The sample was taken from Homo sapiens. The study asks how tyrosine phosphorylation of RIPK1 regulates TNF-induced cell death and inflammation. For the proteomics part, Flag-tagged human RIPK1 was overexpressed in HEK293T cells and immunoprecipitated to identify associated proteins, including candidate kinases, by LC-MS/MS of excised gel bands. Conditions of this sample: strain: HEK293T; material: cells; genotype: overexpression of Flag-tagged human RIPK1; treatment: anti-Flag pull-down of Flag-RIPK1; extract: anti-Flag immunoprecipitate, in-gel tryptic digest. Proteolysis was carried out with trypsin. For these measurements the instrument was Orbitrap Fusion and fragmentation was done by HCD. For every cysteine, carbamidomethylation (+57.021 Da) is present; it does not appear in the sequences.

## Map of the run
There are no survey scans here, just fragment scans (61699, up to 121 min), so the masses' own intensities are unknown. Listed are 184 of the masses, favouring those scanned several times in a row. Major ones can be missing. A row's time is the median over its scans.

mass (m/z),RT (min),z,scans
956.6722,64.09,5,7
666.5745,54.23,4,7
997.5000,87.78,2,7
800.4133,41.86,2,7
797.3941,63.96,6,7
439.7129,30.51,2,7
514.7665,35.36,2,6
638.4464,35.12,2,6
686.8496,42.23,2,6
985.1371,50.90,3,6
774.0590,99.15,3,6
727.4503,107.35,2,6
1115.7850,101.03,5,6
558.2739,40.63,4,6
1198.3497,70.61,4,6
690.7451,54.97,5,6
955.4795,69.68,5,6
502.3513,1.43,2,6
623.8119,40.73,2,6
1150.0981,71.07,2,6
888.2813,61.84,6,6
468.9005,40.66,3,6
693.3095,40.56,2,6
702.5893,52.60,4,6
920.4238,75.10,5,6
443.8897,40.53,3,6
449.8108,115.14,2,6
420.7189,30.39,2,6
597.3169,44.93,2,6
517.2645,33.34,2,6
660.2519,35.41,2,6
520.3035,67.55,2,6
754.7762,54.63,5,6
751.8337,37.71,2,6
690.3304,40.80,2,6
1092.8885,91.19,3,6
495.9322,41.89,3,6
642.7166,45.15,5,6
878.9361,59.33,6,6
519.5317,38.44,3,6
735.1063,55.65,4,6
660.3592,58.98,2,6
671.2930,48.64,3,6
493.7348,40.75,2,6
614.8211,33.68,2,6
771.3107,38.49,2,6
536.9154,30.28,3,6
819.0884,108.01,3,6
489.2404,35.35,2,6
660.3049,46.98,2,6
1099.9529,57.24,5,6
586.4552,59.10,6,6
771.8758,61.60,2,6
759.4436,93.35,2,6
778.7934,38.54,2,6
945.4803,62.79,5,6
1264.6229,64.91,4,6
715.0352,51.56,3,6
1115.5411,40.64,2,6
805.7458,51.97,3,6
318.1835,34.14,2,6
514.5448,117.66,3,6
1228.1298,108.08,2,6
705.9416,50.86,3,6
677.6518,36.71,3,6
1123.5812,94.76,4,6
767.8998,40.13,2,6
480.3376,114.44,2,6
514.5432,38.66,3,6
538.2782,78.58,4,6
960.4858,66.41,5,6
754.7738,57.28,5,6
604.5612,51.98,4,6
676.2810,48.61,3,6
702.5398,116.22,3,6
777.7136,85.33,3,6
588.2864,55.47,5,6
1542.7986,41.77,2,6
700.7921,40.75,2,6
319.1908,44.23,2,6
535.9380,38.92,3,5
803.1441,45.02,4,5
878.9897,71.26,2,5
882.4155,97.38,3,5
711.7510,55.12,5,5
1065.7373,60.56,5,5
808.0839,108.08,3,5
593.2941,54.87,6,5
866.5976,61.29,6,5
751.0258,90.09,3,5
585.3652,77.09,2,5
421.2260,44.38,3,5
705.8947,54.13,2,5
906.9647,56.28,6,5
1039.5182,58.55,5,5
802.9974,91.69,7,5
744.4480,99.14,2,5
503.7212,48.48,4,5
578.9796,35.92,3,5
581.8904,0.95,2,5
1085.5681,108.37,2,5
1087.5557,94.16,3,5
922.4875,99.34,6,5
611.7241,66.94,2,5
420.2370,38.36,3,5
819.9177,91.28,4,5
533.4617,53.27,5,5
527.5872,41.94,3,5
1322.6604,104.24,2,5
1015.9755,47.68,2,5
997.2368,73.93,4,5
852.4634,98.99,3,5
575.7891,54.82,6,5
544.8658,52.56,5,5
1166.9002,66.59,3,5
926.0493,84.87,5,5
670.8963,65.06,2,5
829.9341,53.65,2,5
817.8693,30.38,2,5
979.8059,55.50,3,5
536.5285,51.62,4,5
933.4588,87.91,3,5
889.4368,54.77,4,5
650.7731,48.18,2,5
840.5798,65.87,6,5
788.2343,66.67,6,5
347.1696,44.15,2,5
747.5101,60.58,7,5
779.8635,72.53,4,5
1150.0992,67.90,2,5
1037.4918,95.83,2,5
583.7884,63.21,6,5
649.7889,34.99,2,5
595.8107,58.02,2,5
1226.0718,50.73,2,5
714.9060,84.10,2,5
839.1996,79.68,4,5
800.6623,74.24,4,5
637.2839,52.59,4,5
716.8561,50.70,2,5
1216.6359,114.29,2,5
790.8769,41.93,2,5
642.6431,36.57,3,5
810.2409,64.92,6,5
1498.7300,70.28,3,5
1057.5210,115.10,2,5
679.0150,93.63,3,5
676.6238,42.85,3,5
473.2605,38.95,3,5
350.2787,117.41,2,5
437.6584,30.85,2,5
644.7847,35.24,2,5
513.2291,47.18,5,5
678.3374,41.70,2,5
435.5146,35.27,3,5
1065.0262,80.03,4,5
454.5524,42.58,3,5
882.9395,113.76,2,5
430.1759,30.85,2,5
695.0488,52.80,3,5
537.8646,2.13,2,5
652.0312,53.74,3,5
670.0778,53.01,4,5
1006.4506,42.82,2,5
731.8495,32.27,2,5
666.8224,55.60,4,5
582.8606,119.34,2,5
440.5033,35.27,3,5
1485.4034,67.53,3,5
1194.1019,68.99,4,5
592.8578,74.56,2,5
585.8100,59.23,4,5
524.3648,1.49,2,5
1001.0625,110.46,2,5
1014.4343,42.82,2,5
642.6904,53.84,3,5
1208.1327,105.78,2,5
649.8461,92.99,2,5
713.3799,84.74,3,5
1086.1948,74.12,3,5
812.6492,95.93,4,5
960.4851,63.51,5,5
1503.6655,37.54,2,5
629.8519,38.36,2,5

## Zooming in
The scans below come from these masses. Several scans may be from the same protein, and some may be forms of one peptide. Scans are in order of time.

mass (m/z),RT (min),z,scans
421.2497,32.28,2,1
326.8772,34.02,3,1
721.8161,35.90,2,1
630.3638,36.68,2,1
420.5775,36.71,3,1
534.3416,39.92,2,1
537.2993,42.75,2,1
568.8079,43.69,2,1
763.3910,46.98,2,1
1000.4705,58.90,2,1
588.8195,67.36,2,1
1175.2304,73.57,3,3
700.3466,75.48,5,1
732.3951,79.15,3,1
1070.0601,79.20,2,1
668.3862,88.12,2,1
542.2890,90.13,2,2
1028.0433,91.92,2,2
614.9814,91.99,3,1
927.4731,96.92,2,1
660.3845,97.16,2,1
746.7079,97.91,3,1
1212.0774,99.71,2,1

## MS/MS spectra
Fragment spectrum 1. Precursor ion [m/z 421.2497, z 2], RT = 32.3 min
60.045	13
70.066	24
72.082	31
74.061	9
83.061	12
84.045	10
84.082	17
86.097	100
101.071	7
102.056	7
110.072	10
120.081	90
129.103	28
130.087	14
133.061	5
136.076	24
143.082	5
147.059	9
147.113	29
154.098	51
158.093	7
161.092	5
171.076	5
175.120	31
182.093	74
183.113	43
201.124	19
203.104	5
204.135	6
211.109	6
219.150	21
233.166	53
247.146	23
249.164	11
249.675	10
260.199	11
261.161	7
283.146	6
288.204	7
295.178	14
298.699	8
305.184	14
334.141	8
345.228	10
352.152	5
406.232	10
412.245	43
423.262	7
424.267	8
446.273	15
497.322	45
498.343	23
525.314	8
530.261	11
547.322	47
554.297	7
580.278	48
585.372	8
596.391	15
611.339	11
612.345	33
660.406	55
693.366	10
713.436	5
Possible sequences:
#1 QGASPILR: confident
From: Calcium-activated chloride channel regulator 1 (CLCA1, A8K7I4)
Identified fragments: 60.045 is S immonium; 70.066 is P immonium; 84.045 is Q-NH3 immonium; 86.097 is L/I immonium; 101.071 is a1; 158.093 is a2; 175.120 is y1; 249.675 is y4^2; 288.204 is y2; 412.245 is prec-H2O^2; 498.343 is y4; 554.297 is b6; 585.372 is y5; 713.436 is y7

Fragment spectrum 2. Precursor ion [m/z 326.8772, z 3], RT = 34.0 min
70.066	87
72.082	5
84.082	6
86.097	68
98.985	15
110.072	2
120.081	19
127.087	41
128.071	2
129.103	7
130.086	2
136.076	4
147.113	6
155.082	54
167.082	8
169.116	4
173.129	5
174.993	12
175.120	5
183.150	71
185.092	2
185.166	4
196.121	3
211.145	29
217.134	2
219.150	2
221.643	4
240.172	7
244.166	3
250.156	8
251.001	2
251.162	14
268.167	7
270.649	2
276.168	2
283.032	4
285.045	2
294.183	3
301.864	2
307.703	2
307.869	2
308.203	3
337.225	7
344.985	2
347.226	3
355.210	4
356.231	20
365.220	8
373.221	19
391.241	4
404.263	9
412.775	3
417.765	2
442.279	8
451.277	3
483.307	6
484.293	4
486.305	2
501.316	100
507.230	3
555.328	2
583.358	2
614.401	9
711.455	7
Possible sequences:
#1 PGLPIRGIR: leaning
From: Lipopolysaccharide-responsive and beige-like anchor protein (LRBA, P50851), if the peptide is right
Identified fragments: 70.066 is P immonium; 86.097 is L/I immonium; 127.087 is a2; 155.082 is b2; 175.120 is y1; 240.172 is a3; 250.156 is b3-H2O; 251.162 is y4^2; 268.167 is b3; 307.703 is y5^2; 356.231 is y6^2; 365.220 is b4; 404.263 is y7-NH3^2; 412.775 is y7^2; 483.307 is y4-H2O; 484.293 is y4-NH3; 501.316 is y4; 614.401 is y5; 711.455 is y6

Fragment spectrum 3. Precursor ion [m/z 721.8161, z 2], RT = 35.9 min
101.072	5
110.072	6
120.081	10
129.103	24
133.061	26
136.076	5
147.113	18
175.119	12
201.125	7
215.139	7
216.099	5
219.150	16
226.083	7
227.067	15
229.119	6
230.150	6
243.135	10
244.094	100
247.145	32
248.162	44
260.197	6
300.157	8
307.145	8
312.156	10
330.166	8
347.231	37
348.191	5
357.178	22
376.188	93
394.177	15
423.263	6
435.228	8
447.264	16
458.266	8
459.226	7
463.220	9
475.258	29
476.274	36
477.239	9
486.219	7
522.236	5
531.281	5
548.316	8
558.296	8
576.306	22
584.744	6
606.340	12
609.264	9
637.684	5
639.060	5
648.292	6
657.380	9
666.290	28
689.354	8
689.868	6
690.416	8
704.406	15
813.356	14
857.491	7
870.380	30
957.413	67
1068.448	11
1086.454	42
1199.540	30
Possible sequences:
#1 DQLESGFGSQSCK: confident
From: Isoform 3 of Tyrosine-protein kinase Fer (FER, P16591-3)
Identified fragments: 101.072 is Q immonium; 120.081 is F immonium; 129.103 is y1-H2O; 147.113 is y1; 215.139 is LE-CO internal; 216.099 is a2; 226.083 is b2-H2O; 227.067 is b2-NH3; 243.135 is LE internal; 244.094 is b2; 307.145 is y2; 312.156 is LES-H2O internal; 330.166 is LES internal; 357.178 is b3; 394.177 is y3; 486.219 is b4; 522.236 is y4; 609.264 is y5; 666.290 is y6; 813.356 is y7; 870.380 is y8; 957.413 is y9; 1068.448 is y10-H2O; 1086.454 is y10; 1199.540 is y11

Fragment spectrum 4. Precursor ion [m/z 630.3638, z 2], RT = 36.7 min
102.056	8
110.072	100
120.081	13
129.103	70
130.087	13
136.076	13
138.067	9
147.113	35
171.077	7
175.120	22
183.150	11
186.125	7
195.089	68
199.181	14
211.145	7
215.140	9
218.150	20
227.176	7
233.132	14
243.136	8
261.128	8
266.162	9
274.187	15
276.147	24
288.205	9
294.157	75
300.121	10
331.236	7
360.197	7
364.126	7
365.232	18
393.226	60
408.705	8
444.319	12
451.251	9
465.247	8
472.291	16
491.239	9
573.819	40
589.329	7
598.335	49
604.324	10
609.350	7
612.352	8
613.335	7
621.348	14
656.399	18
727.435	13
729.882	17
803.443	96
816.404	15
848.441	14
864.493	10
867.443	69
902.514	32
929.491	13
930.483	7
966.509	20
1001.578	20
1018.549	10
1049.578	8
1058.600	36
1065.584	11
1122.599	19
Possible sequences:
#1 LPANHAPDILAK: confident
From: Copper-transporting ATPase 2 (ATP7B, P35670)
Identified fragments: 110.072 is H immonium; 129.103 is y1-H2O; 130.087 is y1-NH3; 147.113 is y1; 183.150 is a2; 211.145 is b2; 218.150 is y2; 331.236 is y3; 408.705 is b8^2; 444.319 is y4; 465.247 is b9^2; 491.239 is PANHA internal; 573.819 is y11^2; 604.324 is b6; 656.399 is y6; 727.435 is y7; 816.404 is b8; 864.493 is y8; 929.491 is b9; 1049.578 is y10
Further peaks fit a co-eluting peptide: HGVVPLATYM(ox)R, 2+, precursor 630.33. Ions: 175.120 is y1; 195.089 is b2; 294.157 is b3; 393.226 is b4; 867.443 is y7; 966.509 is y8; 1065.584 is y9; 1122.599 is y10

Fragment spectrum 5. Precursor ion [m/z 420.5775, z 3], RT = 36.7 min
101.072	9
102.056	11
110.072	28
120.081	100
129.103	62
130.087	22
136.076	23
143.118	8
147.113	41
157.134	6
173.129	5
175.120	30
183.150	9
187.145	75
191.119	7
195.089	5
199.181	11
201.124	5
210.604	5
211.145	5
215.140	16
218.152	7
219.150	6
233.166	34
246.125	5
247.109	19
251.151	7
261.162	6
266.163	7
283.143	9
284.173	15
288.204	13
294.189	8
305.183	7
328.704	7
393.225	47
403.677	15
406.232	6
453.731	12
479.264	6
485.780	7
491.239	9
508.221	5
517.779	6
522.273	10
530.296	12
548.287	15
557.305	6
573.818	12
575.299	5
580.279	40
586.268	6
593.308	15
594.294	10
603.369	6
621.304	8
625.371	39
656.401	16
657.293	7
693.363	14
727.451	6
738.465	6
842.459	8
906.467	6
The same neutral mass as scan 4, in a different charge state and at about the same time. Shared peaks include that scan's b2, y1, y2, y6 and y11^2.
Possible sequences:
#1 LPANHAPDILAK: fairly confident
From: Copper-transporting ATPase 2 (ATP7B, P35670)
Identified fragments: 110.072 is H immonium; 129.103 is y1-H2O; 130.087 is y1-NH3; 147.113 is y1; 183.150 is a2; 201.124 is y2-NH3; 211.145 is b2; 218.152 is y2; 328.704 is y6^2; 557.305 is b11^2; 573.818 is y11^2; 656.401 is y6

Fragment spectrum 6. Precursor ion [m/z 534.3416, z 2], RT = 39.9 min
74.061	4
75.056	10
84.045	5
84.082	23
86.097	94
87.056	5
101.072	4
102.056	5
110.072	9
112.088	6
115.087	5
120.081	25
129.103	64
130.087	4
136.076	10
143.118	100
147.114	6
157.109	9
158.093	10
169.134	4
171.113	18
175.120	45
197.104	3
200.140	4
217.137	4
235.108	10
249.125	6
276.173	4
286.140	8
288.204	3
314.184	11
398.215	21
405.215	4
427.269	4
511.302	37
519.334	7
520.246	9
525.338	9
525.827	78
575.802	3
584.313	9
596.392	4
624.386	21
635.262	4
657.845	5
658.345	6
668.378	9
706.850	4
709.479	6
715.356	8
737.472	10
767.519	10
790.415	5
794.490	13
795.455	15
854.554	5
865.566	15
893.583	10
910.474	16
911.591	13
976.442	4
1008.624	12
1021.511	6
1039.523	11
Possible sequences:
#1 RGSPLLIGVR: confident
From: Glutamine--fructose-6-phosphate aminotransferase [isomerizing] 1 (GFPT1, Q06210) (or a close relative)
Identified fragments: 86.097 is L/I immonium; 112.088 is R-NH3 immonium; 143.118 is IG-CO internal; 157.109 is y1-H2O; 158.093 is y1-NH3; 171.113 is IG internal; 175.120 is y1; 197.104 is b2-NH3; 314.184 is y3-NH3; 398.215 is b4; 427.269 is y4-NH3; 511.302 is b5; 525.338 is prec-H2O^2; 525.827 is prec-NH3^2; 596.392 is a6; 624.386 is b6; 709.479 is a7; 737.472 is b7; 767.519 is y7; 794.490 is b8; 854.554 is y8

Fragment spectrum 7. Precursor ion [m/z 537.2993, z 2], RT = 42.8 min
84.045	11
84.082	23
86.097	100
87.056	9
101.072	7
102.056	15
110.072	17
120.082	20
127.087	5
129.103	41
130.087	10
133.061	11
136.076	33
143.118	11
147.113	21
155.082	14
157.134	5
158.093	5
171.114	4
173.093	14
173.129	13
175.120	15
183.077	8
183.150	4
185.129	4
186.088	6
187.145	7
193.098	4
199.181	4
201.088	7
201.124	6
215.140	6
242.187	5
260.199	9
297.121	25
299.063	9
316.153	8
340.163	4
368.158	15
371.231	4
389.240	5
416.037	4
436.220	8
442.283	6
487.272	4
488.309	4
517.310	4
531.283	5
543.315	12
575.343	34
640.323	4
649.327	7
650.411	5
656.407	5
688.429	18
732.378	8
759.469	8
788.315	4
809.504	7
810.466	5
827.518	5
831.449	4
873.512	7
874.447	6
Possible sequences:
#1 EANAISVELK: confident
From: Kinesin-like protein KIF1A (KIF1A, Q12756) (or a close relative)
Identified fragments: 84.045 is E-H2O immonium; 84.082 is K-NH3 immonium; 86.097 is L/I immonium; 87.056 is N immonium; 102.056 is a1; 129.103 is y1-H2O; 130.087 is y1-NH3; 147.113 is y1; 157.134 is AI-CO internal; 158.093 is AN-CO internal; 173.093 is a2; 173.129 is IS-CO internal; 183.077 is b2-H2O; 185.129 is AI internal; 186.088 is AN internal; 201.088 is b2; 201.124 is IS internal; 242.187 is y2-H2O; 260.199 is y2; 297.121 is b3-H2O; 316.153 is SVE internal; 368.158 is b4-H2O; 371.231 is y3-H2O; 389.240 is y3; 488.309 is y4; 575.343 is y5; 688.429 is y6; 759.469 is y7; 873.512 is y8

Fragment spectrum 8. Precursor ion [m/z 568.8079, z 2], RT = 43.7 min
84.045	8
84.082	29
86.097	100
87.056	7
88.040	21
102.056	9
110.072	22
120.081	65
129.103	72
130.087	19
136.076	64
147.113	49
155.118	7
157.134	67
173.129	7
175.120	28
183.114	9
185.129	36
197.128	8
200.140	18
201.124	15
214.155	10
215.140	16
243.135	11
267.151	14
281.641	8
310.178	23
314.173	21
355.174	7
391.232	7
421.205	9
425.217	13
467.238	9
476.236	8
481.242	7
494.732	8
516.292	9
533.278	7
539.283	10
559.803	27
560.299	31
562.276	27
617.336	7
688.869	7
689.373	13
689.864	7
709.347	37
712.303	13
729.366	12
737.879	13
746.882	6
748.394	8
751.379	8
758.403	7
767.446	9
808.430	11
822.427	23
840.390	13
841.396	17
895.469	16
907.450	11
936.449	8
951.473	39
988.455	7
Possible sequences:
#1 QLFKDNPFK: leaning
#2 AIELFHSYR via the M+1 peak: doubtful
More than one sequence is compatible with the scan.
From: Threonine--tRNA ligase, mitochondrial (TARS2, Q9BW92), if the peptide is right
Identified fragments under the best match: 84.045 is Q-NH3 immonium; 84.082 is K-NH3 immonium; 86.097 is L/I immonium; 87.056 is N immonium; 88.040 is D immonium; 120.081 is F immonium; 129.103 is y1-H2O; 130.087 is y1-NH3; 147.113 is y1; 214.155 is a2; 391.232 is y3; 559.803 is prec-H2O^2; 560.299 is prec-NH3^2; 729.366 is b6-NH3; 748.394 is y6; 895.469 is y7

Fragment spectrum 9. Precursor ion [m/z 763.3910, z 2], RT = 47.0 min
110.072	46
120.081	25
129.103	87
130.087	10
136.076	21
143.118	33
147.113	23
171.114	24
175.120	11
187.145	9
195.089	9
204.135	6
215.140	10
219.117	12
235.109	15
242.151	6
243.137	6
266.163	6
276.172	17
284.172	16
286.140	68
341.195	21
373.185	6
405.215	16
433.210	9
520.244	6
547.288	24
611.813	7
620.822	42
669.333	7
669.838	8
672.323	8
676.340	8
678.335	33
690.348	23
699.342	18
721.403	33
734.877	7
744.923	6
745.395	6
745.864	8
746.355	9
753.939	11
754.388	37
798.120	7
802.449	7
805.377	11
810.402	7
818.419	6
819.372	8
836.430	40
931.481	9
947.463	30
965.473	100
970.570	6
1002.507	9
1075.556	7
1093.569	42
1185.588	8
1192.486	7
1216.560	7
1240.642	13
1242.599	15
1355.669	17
Possible sequences:
#1 KFENFYIGWGHK: confident
From: Radial spoke head protein 4 homolog A (RSPH4A, Q5TD94)
Identified fragments: 110.072 is H immonium; 120.081 is F immonium; 129.103 is y1-H2O; 130.087 is y1-NH3; 136.076 is Y immonium; 147.113 is y1; 266.163 is y2-H2O; 276.172 is b2; 284.172 is y2; 341.195 is y3; 405.215 is b3; 699.342 is y11^2; 754.388 is prec-H2O^2; 1185.588 is b9; 1242.599 is b10

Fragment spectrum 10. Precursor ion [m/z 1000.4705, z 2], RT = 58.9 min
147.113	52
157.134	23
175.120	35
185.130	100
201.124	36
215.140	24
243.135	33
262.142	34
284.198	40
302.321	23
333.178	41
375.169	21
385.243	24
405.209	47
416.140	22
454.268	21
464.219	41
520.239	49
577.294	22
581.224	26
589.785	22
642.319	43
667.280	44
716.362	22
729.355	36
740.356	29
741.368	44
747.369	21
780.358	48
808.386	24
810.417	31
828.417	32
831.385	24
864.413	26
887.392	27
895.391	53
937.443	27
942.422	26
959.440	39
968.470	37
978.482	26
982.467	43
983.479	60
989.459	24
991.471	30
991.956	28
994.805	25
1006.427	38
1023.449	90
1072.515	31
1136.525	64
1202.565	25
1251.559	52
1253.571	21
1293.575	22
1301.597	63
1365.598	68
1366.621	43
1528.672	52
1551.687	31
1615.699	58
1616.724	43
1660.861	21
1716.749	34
Possible sequences:
#1 LAVTSYNDIQDLM(ox)DSGNK: confident
From: Kinesin-like protein KIF1A (KIF1A, Q12756)
Identified fragments: 147.113 is y1; 157.134 is a2; 185.130 is b2; 201.124 is VT internal; 284.198 is b3; 385.243 is b4; 405.209 is y4; 454.268 is b5-H2O; 520.239 is y5; 667.280 is y6; 716.362 is y7-CH4SO; 780.358 is y7; 831.385 is y8-CH4SO; 864.413 is b8; 895.391 is y8; 968.470 is prec-CH4SO^2; 991.471 is prec-H2O^2; 991.956 is prec-NH3^2; 1006.427 is y9-NH3; 1023.449 is y9; 1136.525 is y10; 1202.565 is b11-H2O; 1251.559 is y11; 1301.597 is y12-CH4SO; 1365.598 is y12; 1528.672 is y13; 1615.699 is y14; 1716.749 is y15

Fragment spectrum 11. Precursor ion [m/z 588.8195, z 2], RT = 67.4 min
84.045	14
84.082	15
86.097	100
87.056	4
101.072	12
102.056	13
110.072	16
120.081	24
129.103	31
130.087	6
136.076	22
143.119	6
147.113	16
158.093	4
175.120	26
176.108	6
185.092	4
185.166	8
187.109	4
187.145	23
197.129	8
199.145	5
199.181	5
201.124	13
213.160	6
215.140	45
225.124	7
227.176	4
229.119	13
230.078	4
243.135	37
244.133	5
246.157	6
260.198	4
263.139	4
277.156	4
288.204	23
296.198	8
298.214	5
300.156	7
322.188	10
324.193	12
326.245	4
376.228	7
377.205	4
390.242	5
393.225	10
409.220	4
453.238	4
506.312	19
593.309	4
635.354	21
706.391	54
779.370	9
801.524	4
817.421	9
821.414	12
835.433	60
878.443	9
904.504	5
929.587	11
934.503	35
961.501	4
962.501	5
Possible sequences:
#1 ELVEAELFAR: confident
From: E3 ubiquitin-protein ligase RNF14 (RNF14, Q9UBS8)
Identified fragments: 84.045 is E-H2O immonium; 86.097 is L/I immonium; 102.056 is a1; 120.081 is F immonium; 158.093 is y1-NH3; 175.120 is y1; 185.166 is LV-CO internal; 201.124 is VE-CO internal; 213.160 is LV internal; 215.140 is a2; 225.124 is b2-H2O; 229.119 is VE internal; 243.135 is b2; 246.157 is y2; 300.156 is VEA internal; 324.193 is b3-H2O; 393.225 is y3; 409.220 is y7-H2O^2; 453.238 is b4-H2O; 506.312 is y4; 635.354 is y5; 706.391 is y6; 817.421 is y7-H2O; 835.433 is y7; 934.503 is y8

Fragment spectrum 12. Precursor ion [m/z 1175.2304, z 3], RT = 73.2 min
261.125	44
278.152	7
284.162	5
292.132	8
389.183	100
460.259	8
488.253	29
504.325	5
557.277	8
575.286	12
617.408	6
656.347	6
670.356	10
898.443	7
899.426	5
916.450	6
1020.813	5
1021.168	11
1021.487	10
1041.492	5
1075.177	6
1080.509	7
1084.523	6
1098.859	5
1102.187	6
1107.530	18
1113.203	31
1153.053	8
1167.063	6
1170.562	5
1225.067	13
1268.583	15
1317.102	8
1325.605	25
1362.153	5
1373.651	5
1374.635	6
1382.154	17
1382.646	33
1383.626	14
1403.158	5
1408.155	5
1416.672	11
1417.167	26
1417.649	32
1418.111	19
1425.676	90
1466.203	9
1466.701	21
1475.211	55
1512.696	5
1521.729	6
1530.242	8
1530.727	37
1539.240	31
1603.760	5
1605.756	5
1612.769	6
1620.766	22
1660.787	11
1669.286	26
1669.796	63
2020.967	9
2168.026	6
Possible sequences:
#1 DSLEASPVLEDNSSHKTPDSLEPSPLKESPCR via the M+2 peak: tentative
From: Ankyrin-2 (ANK2, Q01484), if the peptide is right
Identified fragments: 1225.067 is b23^2; 1268.583 is b24^2; 1317.102 is b25^2; 1362.153 is y24^2; 1373.651 is b26^2; 1403.158 is y25-NH3^2; 1530.242 is y28-H2O^2; 1530.727 is y28-NH3^2; 1539.240 is y28^2; 1603.760 is y29^2

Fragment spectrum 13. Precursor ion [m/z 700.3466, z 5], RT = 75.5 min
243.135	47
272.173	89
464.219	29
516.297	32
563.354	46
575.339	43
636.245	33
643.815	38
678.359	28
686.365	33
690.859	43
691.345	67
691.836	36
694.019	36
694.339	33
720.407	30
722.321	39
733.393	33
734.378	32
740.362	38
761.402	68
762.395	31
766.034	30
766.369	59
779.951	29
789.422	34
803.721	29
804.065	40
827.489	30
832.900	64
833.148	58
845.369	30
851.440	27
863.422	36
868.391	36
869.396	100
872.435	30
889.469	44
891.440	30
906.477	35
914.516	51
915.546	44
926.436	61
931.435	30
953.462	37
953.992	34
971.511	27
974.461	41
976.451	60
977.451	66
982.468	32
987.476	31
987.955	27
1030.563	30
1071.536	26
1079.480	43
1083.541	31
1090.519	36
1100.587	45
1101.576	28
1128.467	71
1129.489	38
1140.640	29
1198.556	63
Possible sequences: no peptide assigned

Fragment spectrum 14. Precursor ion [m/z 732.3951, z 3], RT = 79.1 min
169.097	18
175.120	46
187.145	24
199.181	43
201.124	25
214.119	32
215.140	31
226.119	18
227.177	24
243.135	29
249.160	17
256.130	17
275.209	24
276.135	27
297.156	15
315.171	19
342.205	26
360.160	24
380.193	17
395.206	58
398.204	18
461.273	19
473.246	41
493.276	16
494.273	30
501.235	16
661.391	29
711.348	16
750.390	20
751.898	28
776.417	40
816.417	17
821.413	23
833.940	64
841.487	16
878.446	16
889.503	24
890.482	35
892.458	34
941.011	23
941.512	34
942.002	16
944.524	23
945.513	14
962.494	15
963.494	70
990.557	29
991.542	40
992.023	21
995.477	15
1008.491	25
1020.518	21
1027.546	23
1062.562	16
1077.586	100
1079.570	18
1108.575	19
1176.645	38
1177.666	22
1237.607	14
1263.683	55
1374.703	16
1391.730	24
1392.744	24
Possible sequences: unidentified

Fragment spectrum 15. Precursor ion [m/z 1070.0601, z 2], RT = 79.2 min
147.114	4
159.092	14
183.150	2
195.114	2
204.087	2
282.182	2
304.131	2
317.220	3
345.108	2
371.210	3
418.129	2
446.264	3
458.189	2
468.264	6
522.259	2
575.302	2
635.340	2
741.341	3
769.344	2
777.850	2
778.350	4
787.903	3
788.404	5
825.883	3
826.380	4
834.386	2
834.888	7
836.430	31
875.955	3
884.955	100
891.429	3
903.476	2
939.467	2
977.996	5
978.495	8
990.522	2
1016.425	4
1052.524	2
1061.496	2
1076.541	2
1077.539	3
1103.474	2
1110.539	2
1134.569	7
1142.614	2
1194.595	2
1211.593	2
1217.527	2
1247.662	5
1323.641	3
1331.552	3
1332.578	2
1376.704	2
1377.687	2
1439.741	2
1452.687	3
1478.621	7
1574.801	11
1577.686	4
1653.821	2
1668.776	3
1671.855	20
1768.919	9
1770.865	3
Possible sequences:
#1 IAWPPPTELGSSGSALEEGIK: confident
From: LIM domain and actin-binding protein 1 (LIMA1, Q9UHB6)
Identified fragments: 147.114 is y1; 159.092 is W immonium; 195.114 is PP internal; 317.220 is y3; 371.210 is b3; 446.264 is y4; 468.264 is b4; 522.259 is PPPTE internal; 575.302 is y5; 635.340 is PPPTEL internal; 787.903 is y16^2; 788.404 is y16^2 isotope; 836.430 is y17^2; 875.955 is y18-H2O^2; 884.955 is y18^2; 903.476 is y9; 977.996 is y19^2; 978.495 is y19^2 isotope; 990.522 is y10; 1077.539 is y11; 1134.569 is y12; 1247.662 is y13; 1376.704 is y14; 1574.801 is y16; 1671.855 is y17; 1768.919 is y18
Further peaks fit a co-eluting peptide: SSFLQVFNNSPDESSYYR, 2+, precursor 1070.49. Ions: 1103.474 is y9; 1331.552 is y11; 1478.621 is y12; 1577.686 is y13

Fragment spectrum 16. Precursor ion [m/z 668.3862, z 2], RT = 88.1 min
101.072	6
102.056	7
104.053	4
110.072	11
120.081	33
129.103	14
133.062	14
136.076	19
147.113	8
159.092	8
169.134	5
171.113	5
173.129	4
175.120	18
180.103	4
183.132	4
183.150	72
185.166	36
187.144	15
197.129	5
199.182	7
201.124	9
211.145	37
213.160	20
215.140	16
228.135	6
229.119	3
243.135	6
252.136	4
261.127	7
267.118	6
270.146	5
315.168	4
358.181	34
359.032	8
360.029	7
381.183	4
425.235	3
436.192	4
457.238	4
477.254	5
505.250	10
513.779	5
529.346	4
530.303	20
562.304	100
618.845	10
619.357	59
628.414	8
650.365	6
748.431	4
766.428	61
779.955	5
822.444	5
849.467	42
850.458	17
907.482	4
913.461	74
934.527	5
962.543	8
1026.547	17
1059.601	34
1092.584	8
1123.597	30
Possible sequences:
#1 VLPIM(ox)FPALYR: confident
From: Serine/threonine-protein phosphatase 2A 56 kDa regulatory subunit delta isoform (PPP2R5D, Q14738)
Identified fragments: 104.053 is M immonium; 120.081 is F immonium; 136.076 is Y immonium; 175.120 is y1; 183.150 is LP-CO internal; 185.166 is a2; 211.145 is LP internal; 213.160 is b2; 261.127 is IM(ox) internal; 358.181 is PIM(ox) internal; 425.235 is y7-CH4SO^2; 457.238 is y7^2; 505.250 is PIM(ox)F internal; 513.779 is y8^2; 530.303 is y9-CH4SO^2; 562.304 is y9^2; 618.845 is y10^2; 619.357 is y5; 766.428 is y6; 849.467 is y7-CH4SO; 913.461 is y7; 962.543 is y8-CH4SO; 1026.547 is y8; 1059.601 is y9-CH4SO; 1123.597 is y9

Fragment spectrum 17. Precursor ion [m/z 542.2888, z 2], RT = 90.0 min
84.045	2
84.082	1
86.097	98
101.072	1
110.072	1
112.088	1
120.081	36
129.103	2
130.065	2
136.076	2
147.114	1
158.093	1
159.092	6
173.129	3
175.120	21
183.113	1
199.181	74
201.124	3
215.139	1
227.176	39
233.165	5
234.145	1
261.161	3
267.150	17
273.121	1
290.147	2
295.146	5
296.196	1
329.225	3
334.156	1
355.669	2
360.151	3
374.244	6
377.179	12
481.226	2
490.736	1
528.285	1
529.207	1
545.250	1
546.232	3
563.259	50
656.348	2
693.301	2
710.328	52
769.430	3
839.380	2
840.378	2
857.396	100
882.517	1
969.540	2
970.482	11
Possible sequences:
#1 LLFFWSDR: confident
From: Egl nine homolog 1 (EGLN1, Q9GZT9) (or a close relative)
Identified fragments: 86.097 is L/I immonium; 112.088 is R-NH3 immonium; 120.081 is F immonium; 158.093 is y1-NH3; 159.092 is W immonium; 175.120 is y1; 199.181 is a2; 227.176 is b2; 233.165 is LF-CO internal; 261.161 is LF internal; 267.150 is FF-CO internal; 273.121 is y2-NH3; 290.147 is y2; 295.146 is FF internal; 334.156 is FW internal; 355.669 is y5^2; 360.151 is y3-NH3; 374.244 is b3; 377.179 is y3; 481.226 is FFW internal; 545.250 is y4-H2O; 546.232 is y4-NH3; 563.259 is y4; 693.301 is y5-NH3; 710.328 is y5; 839.380 is y6-H2O; 840.378 is y6-NH3; 857.396 is y6; 970.482 is y7

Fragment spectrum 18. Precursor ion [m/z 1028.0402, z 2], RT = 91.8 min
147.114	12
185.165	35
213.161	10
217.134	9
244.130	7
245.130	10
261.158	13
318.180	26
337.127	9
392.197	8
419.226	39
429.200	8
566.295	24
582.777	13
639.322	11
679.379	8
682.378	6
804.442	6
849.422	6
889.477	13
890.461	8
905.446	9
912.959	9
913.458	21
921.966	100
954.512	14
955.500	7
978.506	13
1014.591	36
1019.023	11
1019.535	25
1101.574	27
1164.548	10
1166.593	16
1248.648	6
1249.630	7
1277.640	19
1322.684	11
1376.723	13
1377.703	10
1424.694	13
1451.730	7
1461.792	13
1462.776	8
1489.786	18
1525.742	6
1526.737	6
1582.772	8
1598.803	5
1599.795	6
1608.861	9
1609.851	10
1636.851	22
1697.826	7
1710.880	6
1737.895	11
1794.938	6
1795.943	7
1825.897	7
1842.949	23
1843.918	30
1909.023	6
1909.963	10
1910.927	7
Possible sequences:
#1 VLPFFERPDFQLFTGNK: confident
From: ERO1-like protein alpha (ERO1A, Q96HE7)
Identified fragments: 147.114 is y1; 185.165 is a2; 213.161 is b2; 217.134 is PF-CO internal; 244.130 is y2-NH3; 245.130 is PF internal; 261.158 is y2; 318.180 is y3; 392.197 is PFF internal; 419.226 is y4; 566.295 is y5; 679.379 is y6; 912.959 is y15-H2O^2; 913.458 is y15-NH3^2; 921.966 is y15^2; 954.512 is y8; 978.506 is y16^2; 1019.023 is prec-H2O^2; 1019.535 is prec-NH3^2; 1101.574 is b9; 1166.593 is y10; 1248.648 is b10; 1322.684 is y11; 1376.723 is b11; 1451.730 is y12; 1461.792 is a12; 1489.786 is b12; 1598.803 is y13; 1599.795 is y13 isotope; 1608.861 is a13; 1609.851 is a13 isotope; 1636.851 is b13; 1737.895 is b14; 1794.938 is b15; 1795.943 is b15 isotope; 1825.897 is y15-NH3; 1842.949 is y15

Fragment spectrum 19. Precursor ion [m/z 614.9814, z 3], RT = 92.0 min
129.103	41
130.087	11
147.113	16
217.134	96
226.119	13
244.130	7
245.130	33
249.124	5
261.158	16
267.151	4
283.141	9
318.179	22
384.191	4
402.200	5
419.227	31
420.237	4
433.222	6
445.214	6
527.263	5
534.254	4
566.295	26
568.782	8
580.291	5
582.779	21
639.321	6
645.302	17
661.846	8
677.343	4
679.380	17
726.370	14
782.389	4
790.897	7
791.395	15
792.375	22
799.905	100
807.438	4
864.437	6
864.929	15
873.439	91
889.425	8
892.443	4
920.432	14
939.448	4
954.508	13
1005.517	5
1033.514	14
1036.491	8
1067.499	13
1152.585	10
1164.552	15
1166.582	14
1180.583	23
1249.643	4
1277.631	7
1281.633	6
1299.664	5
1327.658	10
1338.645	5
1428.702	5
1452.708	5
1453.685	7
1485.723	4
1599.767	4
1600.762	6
Relative to scan 18, this peptide measures about 212.14 Da lighter. Shared peaks include that scan's y1, y2, y3, y4, y5, y6, y8 and y10. Shifted by that mass: scan 18's b9 to 889.425 (b7 here), b10 to 1036.491 (b8 here), b12 to 1277.631 (b10 here).
Possible sequences:
#1 PFFERPDFQLFTGNK: confident
From: ERO1-like protein alpha (ERO1A, Q96HE7)
Identified fragments: 129.103 is y1-H2O; 130.087 is y1-NH3; 147.113 is y1; 217.134 is a2; 244.130 is y2-NH3; 245.130 is b2; 249.124 is FT internal; 261.158 is y2; 318.179 is y3; 402.200 is y4-NH3; 419.227 is y4; 433.222 is FER internal; 445.214 is b7^2; 566.295 is y5; 580.291 is FFER internal; 582.779 is b9^2; 639.321 is b10^2; 661.846 is y11^2; 677.343 is b5; 679.380 is y6; 726.370 is y12^2; 790.897 is y13-H2O^2; 791.395 is y13-NH3^2; 799.905 is y13^2; 807.438 is y7; 864.437 is y14-H2O^2; 864.929 is y14-NH3^2; 873.439 is y14^2; 889.425 is b7; 954.508 is y8; 1036.491 is b8; 1164.552 is b9; 1166.582 is y10; 1249.643 is a10; 1277.631 is b10

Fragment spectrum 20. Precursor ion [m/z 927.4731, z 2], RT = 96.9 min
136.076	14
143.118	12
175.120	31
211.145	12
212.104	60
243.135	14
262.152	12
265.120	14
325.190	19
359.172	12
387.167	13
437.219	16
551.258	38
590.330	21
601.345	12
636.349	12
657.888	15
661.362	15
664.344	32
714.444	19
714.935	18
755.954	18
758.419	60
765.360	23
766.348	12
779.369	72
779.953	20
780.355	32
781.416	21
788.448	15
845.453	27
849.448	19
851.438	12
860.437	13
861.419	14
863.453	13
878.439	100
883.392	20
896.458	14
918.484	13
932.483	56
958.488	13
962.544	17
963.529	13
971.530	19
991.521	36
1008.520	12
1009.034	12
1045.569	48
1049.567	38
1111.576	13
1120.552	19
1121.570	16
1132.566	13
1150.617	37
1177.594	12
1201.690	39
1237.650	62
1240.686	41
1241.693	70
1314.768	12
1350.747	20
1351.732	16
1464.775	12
Possible sequences:
#1 EYPNLSTSLDDAFLLR: confident
From: Alpha-tocopherol transfer protein-like (TTPAL, Q9BTX7)
Identified fragments: 136.076 is Y immonium; 175.120 is y1; 265.120 is a2; 781.416 is y14^2; 849.448 is y7; 962.544 is y8; 1049.567 is y9; 1150.617 is y10; 1237.650 is y11; 1350.747 is y12; 1464.775 is y13

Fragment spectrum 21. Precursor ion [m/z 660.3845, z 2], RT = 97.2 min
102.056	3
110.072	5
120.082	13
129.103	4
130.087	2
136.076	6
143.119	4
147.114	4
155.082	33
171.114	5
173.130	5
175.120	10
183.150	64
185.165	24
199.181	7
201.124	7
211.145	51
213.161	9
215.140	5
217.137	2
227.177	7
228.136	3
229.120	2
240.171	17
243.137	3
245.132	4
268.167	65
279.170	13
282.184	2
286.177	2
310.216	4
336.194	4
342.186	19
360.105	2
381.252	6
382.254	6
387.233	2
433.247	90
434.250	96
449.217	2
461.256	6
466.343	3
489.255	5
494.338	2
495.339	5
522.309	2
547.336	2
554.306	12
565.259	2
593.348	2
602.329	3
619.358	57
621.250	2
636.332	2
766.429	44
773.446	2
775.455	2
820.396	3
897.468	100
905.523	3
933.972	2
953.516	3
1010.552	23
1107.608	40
Relative to scan 16, this peptide measures about 16.00 Da lighter. Recurring here: scan 16's b2, y1, y5 and y6. Shifted by that mass, divided by the ion's charge: scan 16's y7 to 897.468, y8 to 1010.552, y9 to 1107.608, y9^2 to 554.306.
Possible sequences:
#1 VLPIMFPALYR: confident
From: Serine/threonine-protein phosphatase 2A 56 kDa regulatory subunit delta isoform (PPP2R5D, Q14738)
Identified fragments: 120.082 is F immonium; 136.076 is Y immonium; 175.120 is y1; 185.165 is a2; 213.161 is b2; 282.184 is PAL internal; 310.216 is b3; 342.186 is PIM internal; 489.255 is PIMF internal; 522.309 is y4; 554.306 is y9^2; 602.329 is y5-NH3; 619.358 is y5; 766.429 is y6; 897.468 is y7; 1010.552 is y8; 1107.608 is y9

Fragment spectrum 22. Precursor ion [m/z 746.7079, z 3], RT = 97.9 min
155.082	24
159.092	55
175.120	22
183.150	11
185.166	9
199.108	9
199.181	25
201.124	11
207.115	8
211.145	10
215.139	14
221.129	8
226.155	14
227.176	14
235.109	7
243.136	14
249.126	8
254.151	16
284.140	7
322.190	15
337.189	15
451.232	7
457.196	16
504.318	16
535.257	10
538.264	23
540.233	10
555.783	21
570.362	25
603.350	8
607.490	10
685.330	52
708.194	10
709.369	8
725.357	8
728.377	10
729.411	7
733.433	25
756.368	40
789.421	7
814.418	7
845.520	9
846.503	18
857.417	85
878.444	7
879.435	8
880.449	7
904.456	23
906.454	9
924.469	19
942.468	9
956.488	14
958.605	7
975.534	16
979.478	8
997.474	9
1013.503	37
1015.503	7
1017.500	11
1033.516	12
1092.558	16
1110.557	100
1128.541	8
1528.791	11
Possible sequences:
#1 LLGTPTEETWPGVTAFSEFR: confident
From: Cyclin-dependent kinase 18 (CDK18, Q07002)
Identified fragments: 155.082 is PG internal; 159.092 is W immonium; 175.120 is y1; 199.108 is TP internal; 199.181 is a2; 201.124 is VT internal; 207.115 is FS-CO internal; 227.176 is b2; 235.109 is FS internal; 254.151 is PGV internal; 284.140 is WP internal; 322.190 is y2; 451.232 is y3; 457.196 is PTEE internal; 538.264 is y4; 555.783 is y10^2; 685.330 is y5; 756.368 is y6; 857.417 is y7; 924.469 is b9-H2O; 942.468 is b9; 956.488 is y8; 997.474 is y18-H2O^2; 1013.503 is y9; 1092.558 is y10-H2O; 1110.557 is y10; 1128.541 is b10

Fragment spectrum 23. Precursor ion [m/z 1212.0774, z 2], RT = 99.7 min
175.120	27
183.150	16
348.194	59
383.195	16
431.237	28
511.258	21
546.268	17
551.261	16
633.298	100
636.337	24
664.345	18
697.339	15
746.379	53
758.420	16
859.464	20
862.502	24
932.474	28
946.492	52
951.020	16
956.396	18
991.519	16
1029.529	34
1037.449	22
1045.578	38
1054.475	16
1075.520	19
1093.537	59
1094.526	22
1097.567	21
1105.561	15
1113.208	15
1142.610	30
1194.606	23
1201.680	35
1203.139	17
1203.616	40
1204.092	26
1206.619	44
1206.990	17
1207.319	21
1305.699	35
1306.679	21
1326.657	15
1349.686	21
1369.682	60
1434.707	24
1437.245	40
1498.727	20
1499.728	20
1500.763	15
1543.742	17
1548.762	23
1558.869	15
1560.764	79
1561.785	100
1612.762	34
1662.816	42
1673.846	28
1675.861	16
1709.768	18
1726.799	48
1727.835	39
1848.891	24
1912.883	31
Possible sequences:
#1 ALYYWNNEYIM(ox)SLISDNAAR: confident
From: Serine/threonine-protein phosphatase 2A 56 kDa regulatory subunit delta isoform (PPP2R5D, Q14738)
Identified fragments: 175.120 is y1; 348.194 is b3; 431.237 is y4; 511.258 is b4; 546.268 is y5; 633.298 is y6; 697.339 is b5; 746.379 is y7; 859.464 is y8; 946.492 is y9; 1029.529 is y10-CH4SO; 1037.449 is b8-NH3; 1054.475 is b8; 1075.520 is y10-H2O; 1093.537 is y10; 1206.619 is y11; 1369.682 is y12; 1498.727 is y13; 1499.728 is y13 isotope; 1548.762 is y14-CH4SO; 1612.762 is y14; 1662.816 is y15-CH4SO; 1709.768 is y15-NH3; 1726.799 is y15; 1848.891 is y16-CH4SO; 1912.883 is y16

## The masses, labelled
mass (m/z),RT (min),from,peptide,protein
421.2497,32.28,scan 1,QGASPILR,CLCA1
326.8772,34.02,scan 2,PGLPIRGIR (uncertain),"LRBA, if the peptide is right"
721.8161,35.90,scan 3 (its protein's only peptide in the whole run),DQLESGFGSQSCK,FER (rests on one peptide)
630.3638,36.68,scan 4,LPANHAPDILAK,ATP7B
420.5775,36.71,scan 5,LPANHAPDILAK,ATP7B
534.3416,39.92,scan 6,RGSPLLIGVR,GFPT1 (or a close relative)
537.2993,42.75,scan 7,EANAISVELK,KIF1A (or a close relative)
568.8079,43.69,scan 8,QLFKDNPFK (uncertain),"TARS2, if the peptide is right"
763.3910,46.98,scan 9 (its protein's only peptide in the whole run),KFENFYIGWGHK,RSPH4A (rests on one peptide)
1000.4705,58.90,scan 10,LAVTSYNDIQDLM(ox)DSGNK,KIF1A
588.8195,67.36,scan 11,ELVEAELFAR,RNF14
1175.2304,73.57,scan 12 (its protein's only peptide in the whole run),DSLEASPVLEDNSSHKTPDSLEPSPLKESPCR via the M+2 peak (uncertain),"ANK2, if the peptide is right (rests on one peptide)"
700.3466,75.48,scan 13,unknown,-
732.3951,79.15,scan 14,unknown,-
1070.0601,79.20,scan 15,IAWPPPTELGSSGSALEEGIK,LIMA1
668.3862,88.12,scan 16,VLPIM(ox)FPALYR,PPP2R5D
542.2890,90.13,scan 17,LLFFWSDR,EGLN1 (or a close relative)
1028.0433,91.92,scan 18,VLPFFERPDFQLFTGNK,ERO1A
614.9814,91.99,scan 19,PFFERPDFQLFTGNK,ERO1A
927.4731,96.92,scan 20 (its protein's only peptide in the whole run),EYPNLSTSLDDAFLLR,TTPAL (rests on one peptide)
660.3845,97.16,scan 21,VLPIMFPALYR,PPP2R5D
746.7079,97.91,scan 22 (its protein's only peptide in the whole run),LLGTPTEETWPGVTAFSEFR,CDK18 (rests on one peptide)
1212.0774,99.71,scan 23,ALYYWNNEYIM(ox)SLISDNAAR,PPP2R5D

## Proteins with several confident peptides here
- Scans 7 and 10: 2 peptides of Kinesin-like protein KIF1A (KIF1A, Q12756). These scans cover residues 184-201 and 735-744 of its 1690 residues. 1 of the peptides could also come from a close relative.
- Scans 16, 21 and 23: 2 peptides of Serine/threonine-protein phosphatase 2A 56 kDa regulatory subunit delta isoform (PPP2R5D, Q14738). These scans cover residues 422-452 of its 602 residues.
- Scans 18 and 19: 2 peptides of ERO1-like protein alpha (ERO1A, Q96HE7). These scans cover residues 318-334 of its 468 residues.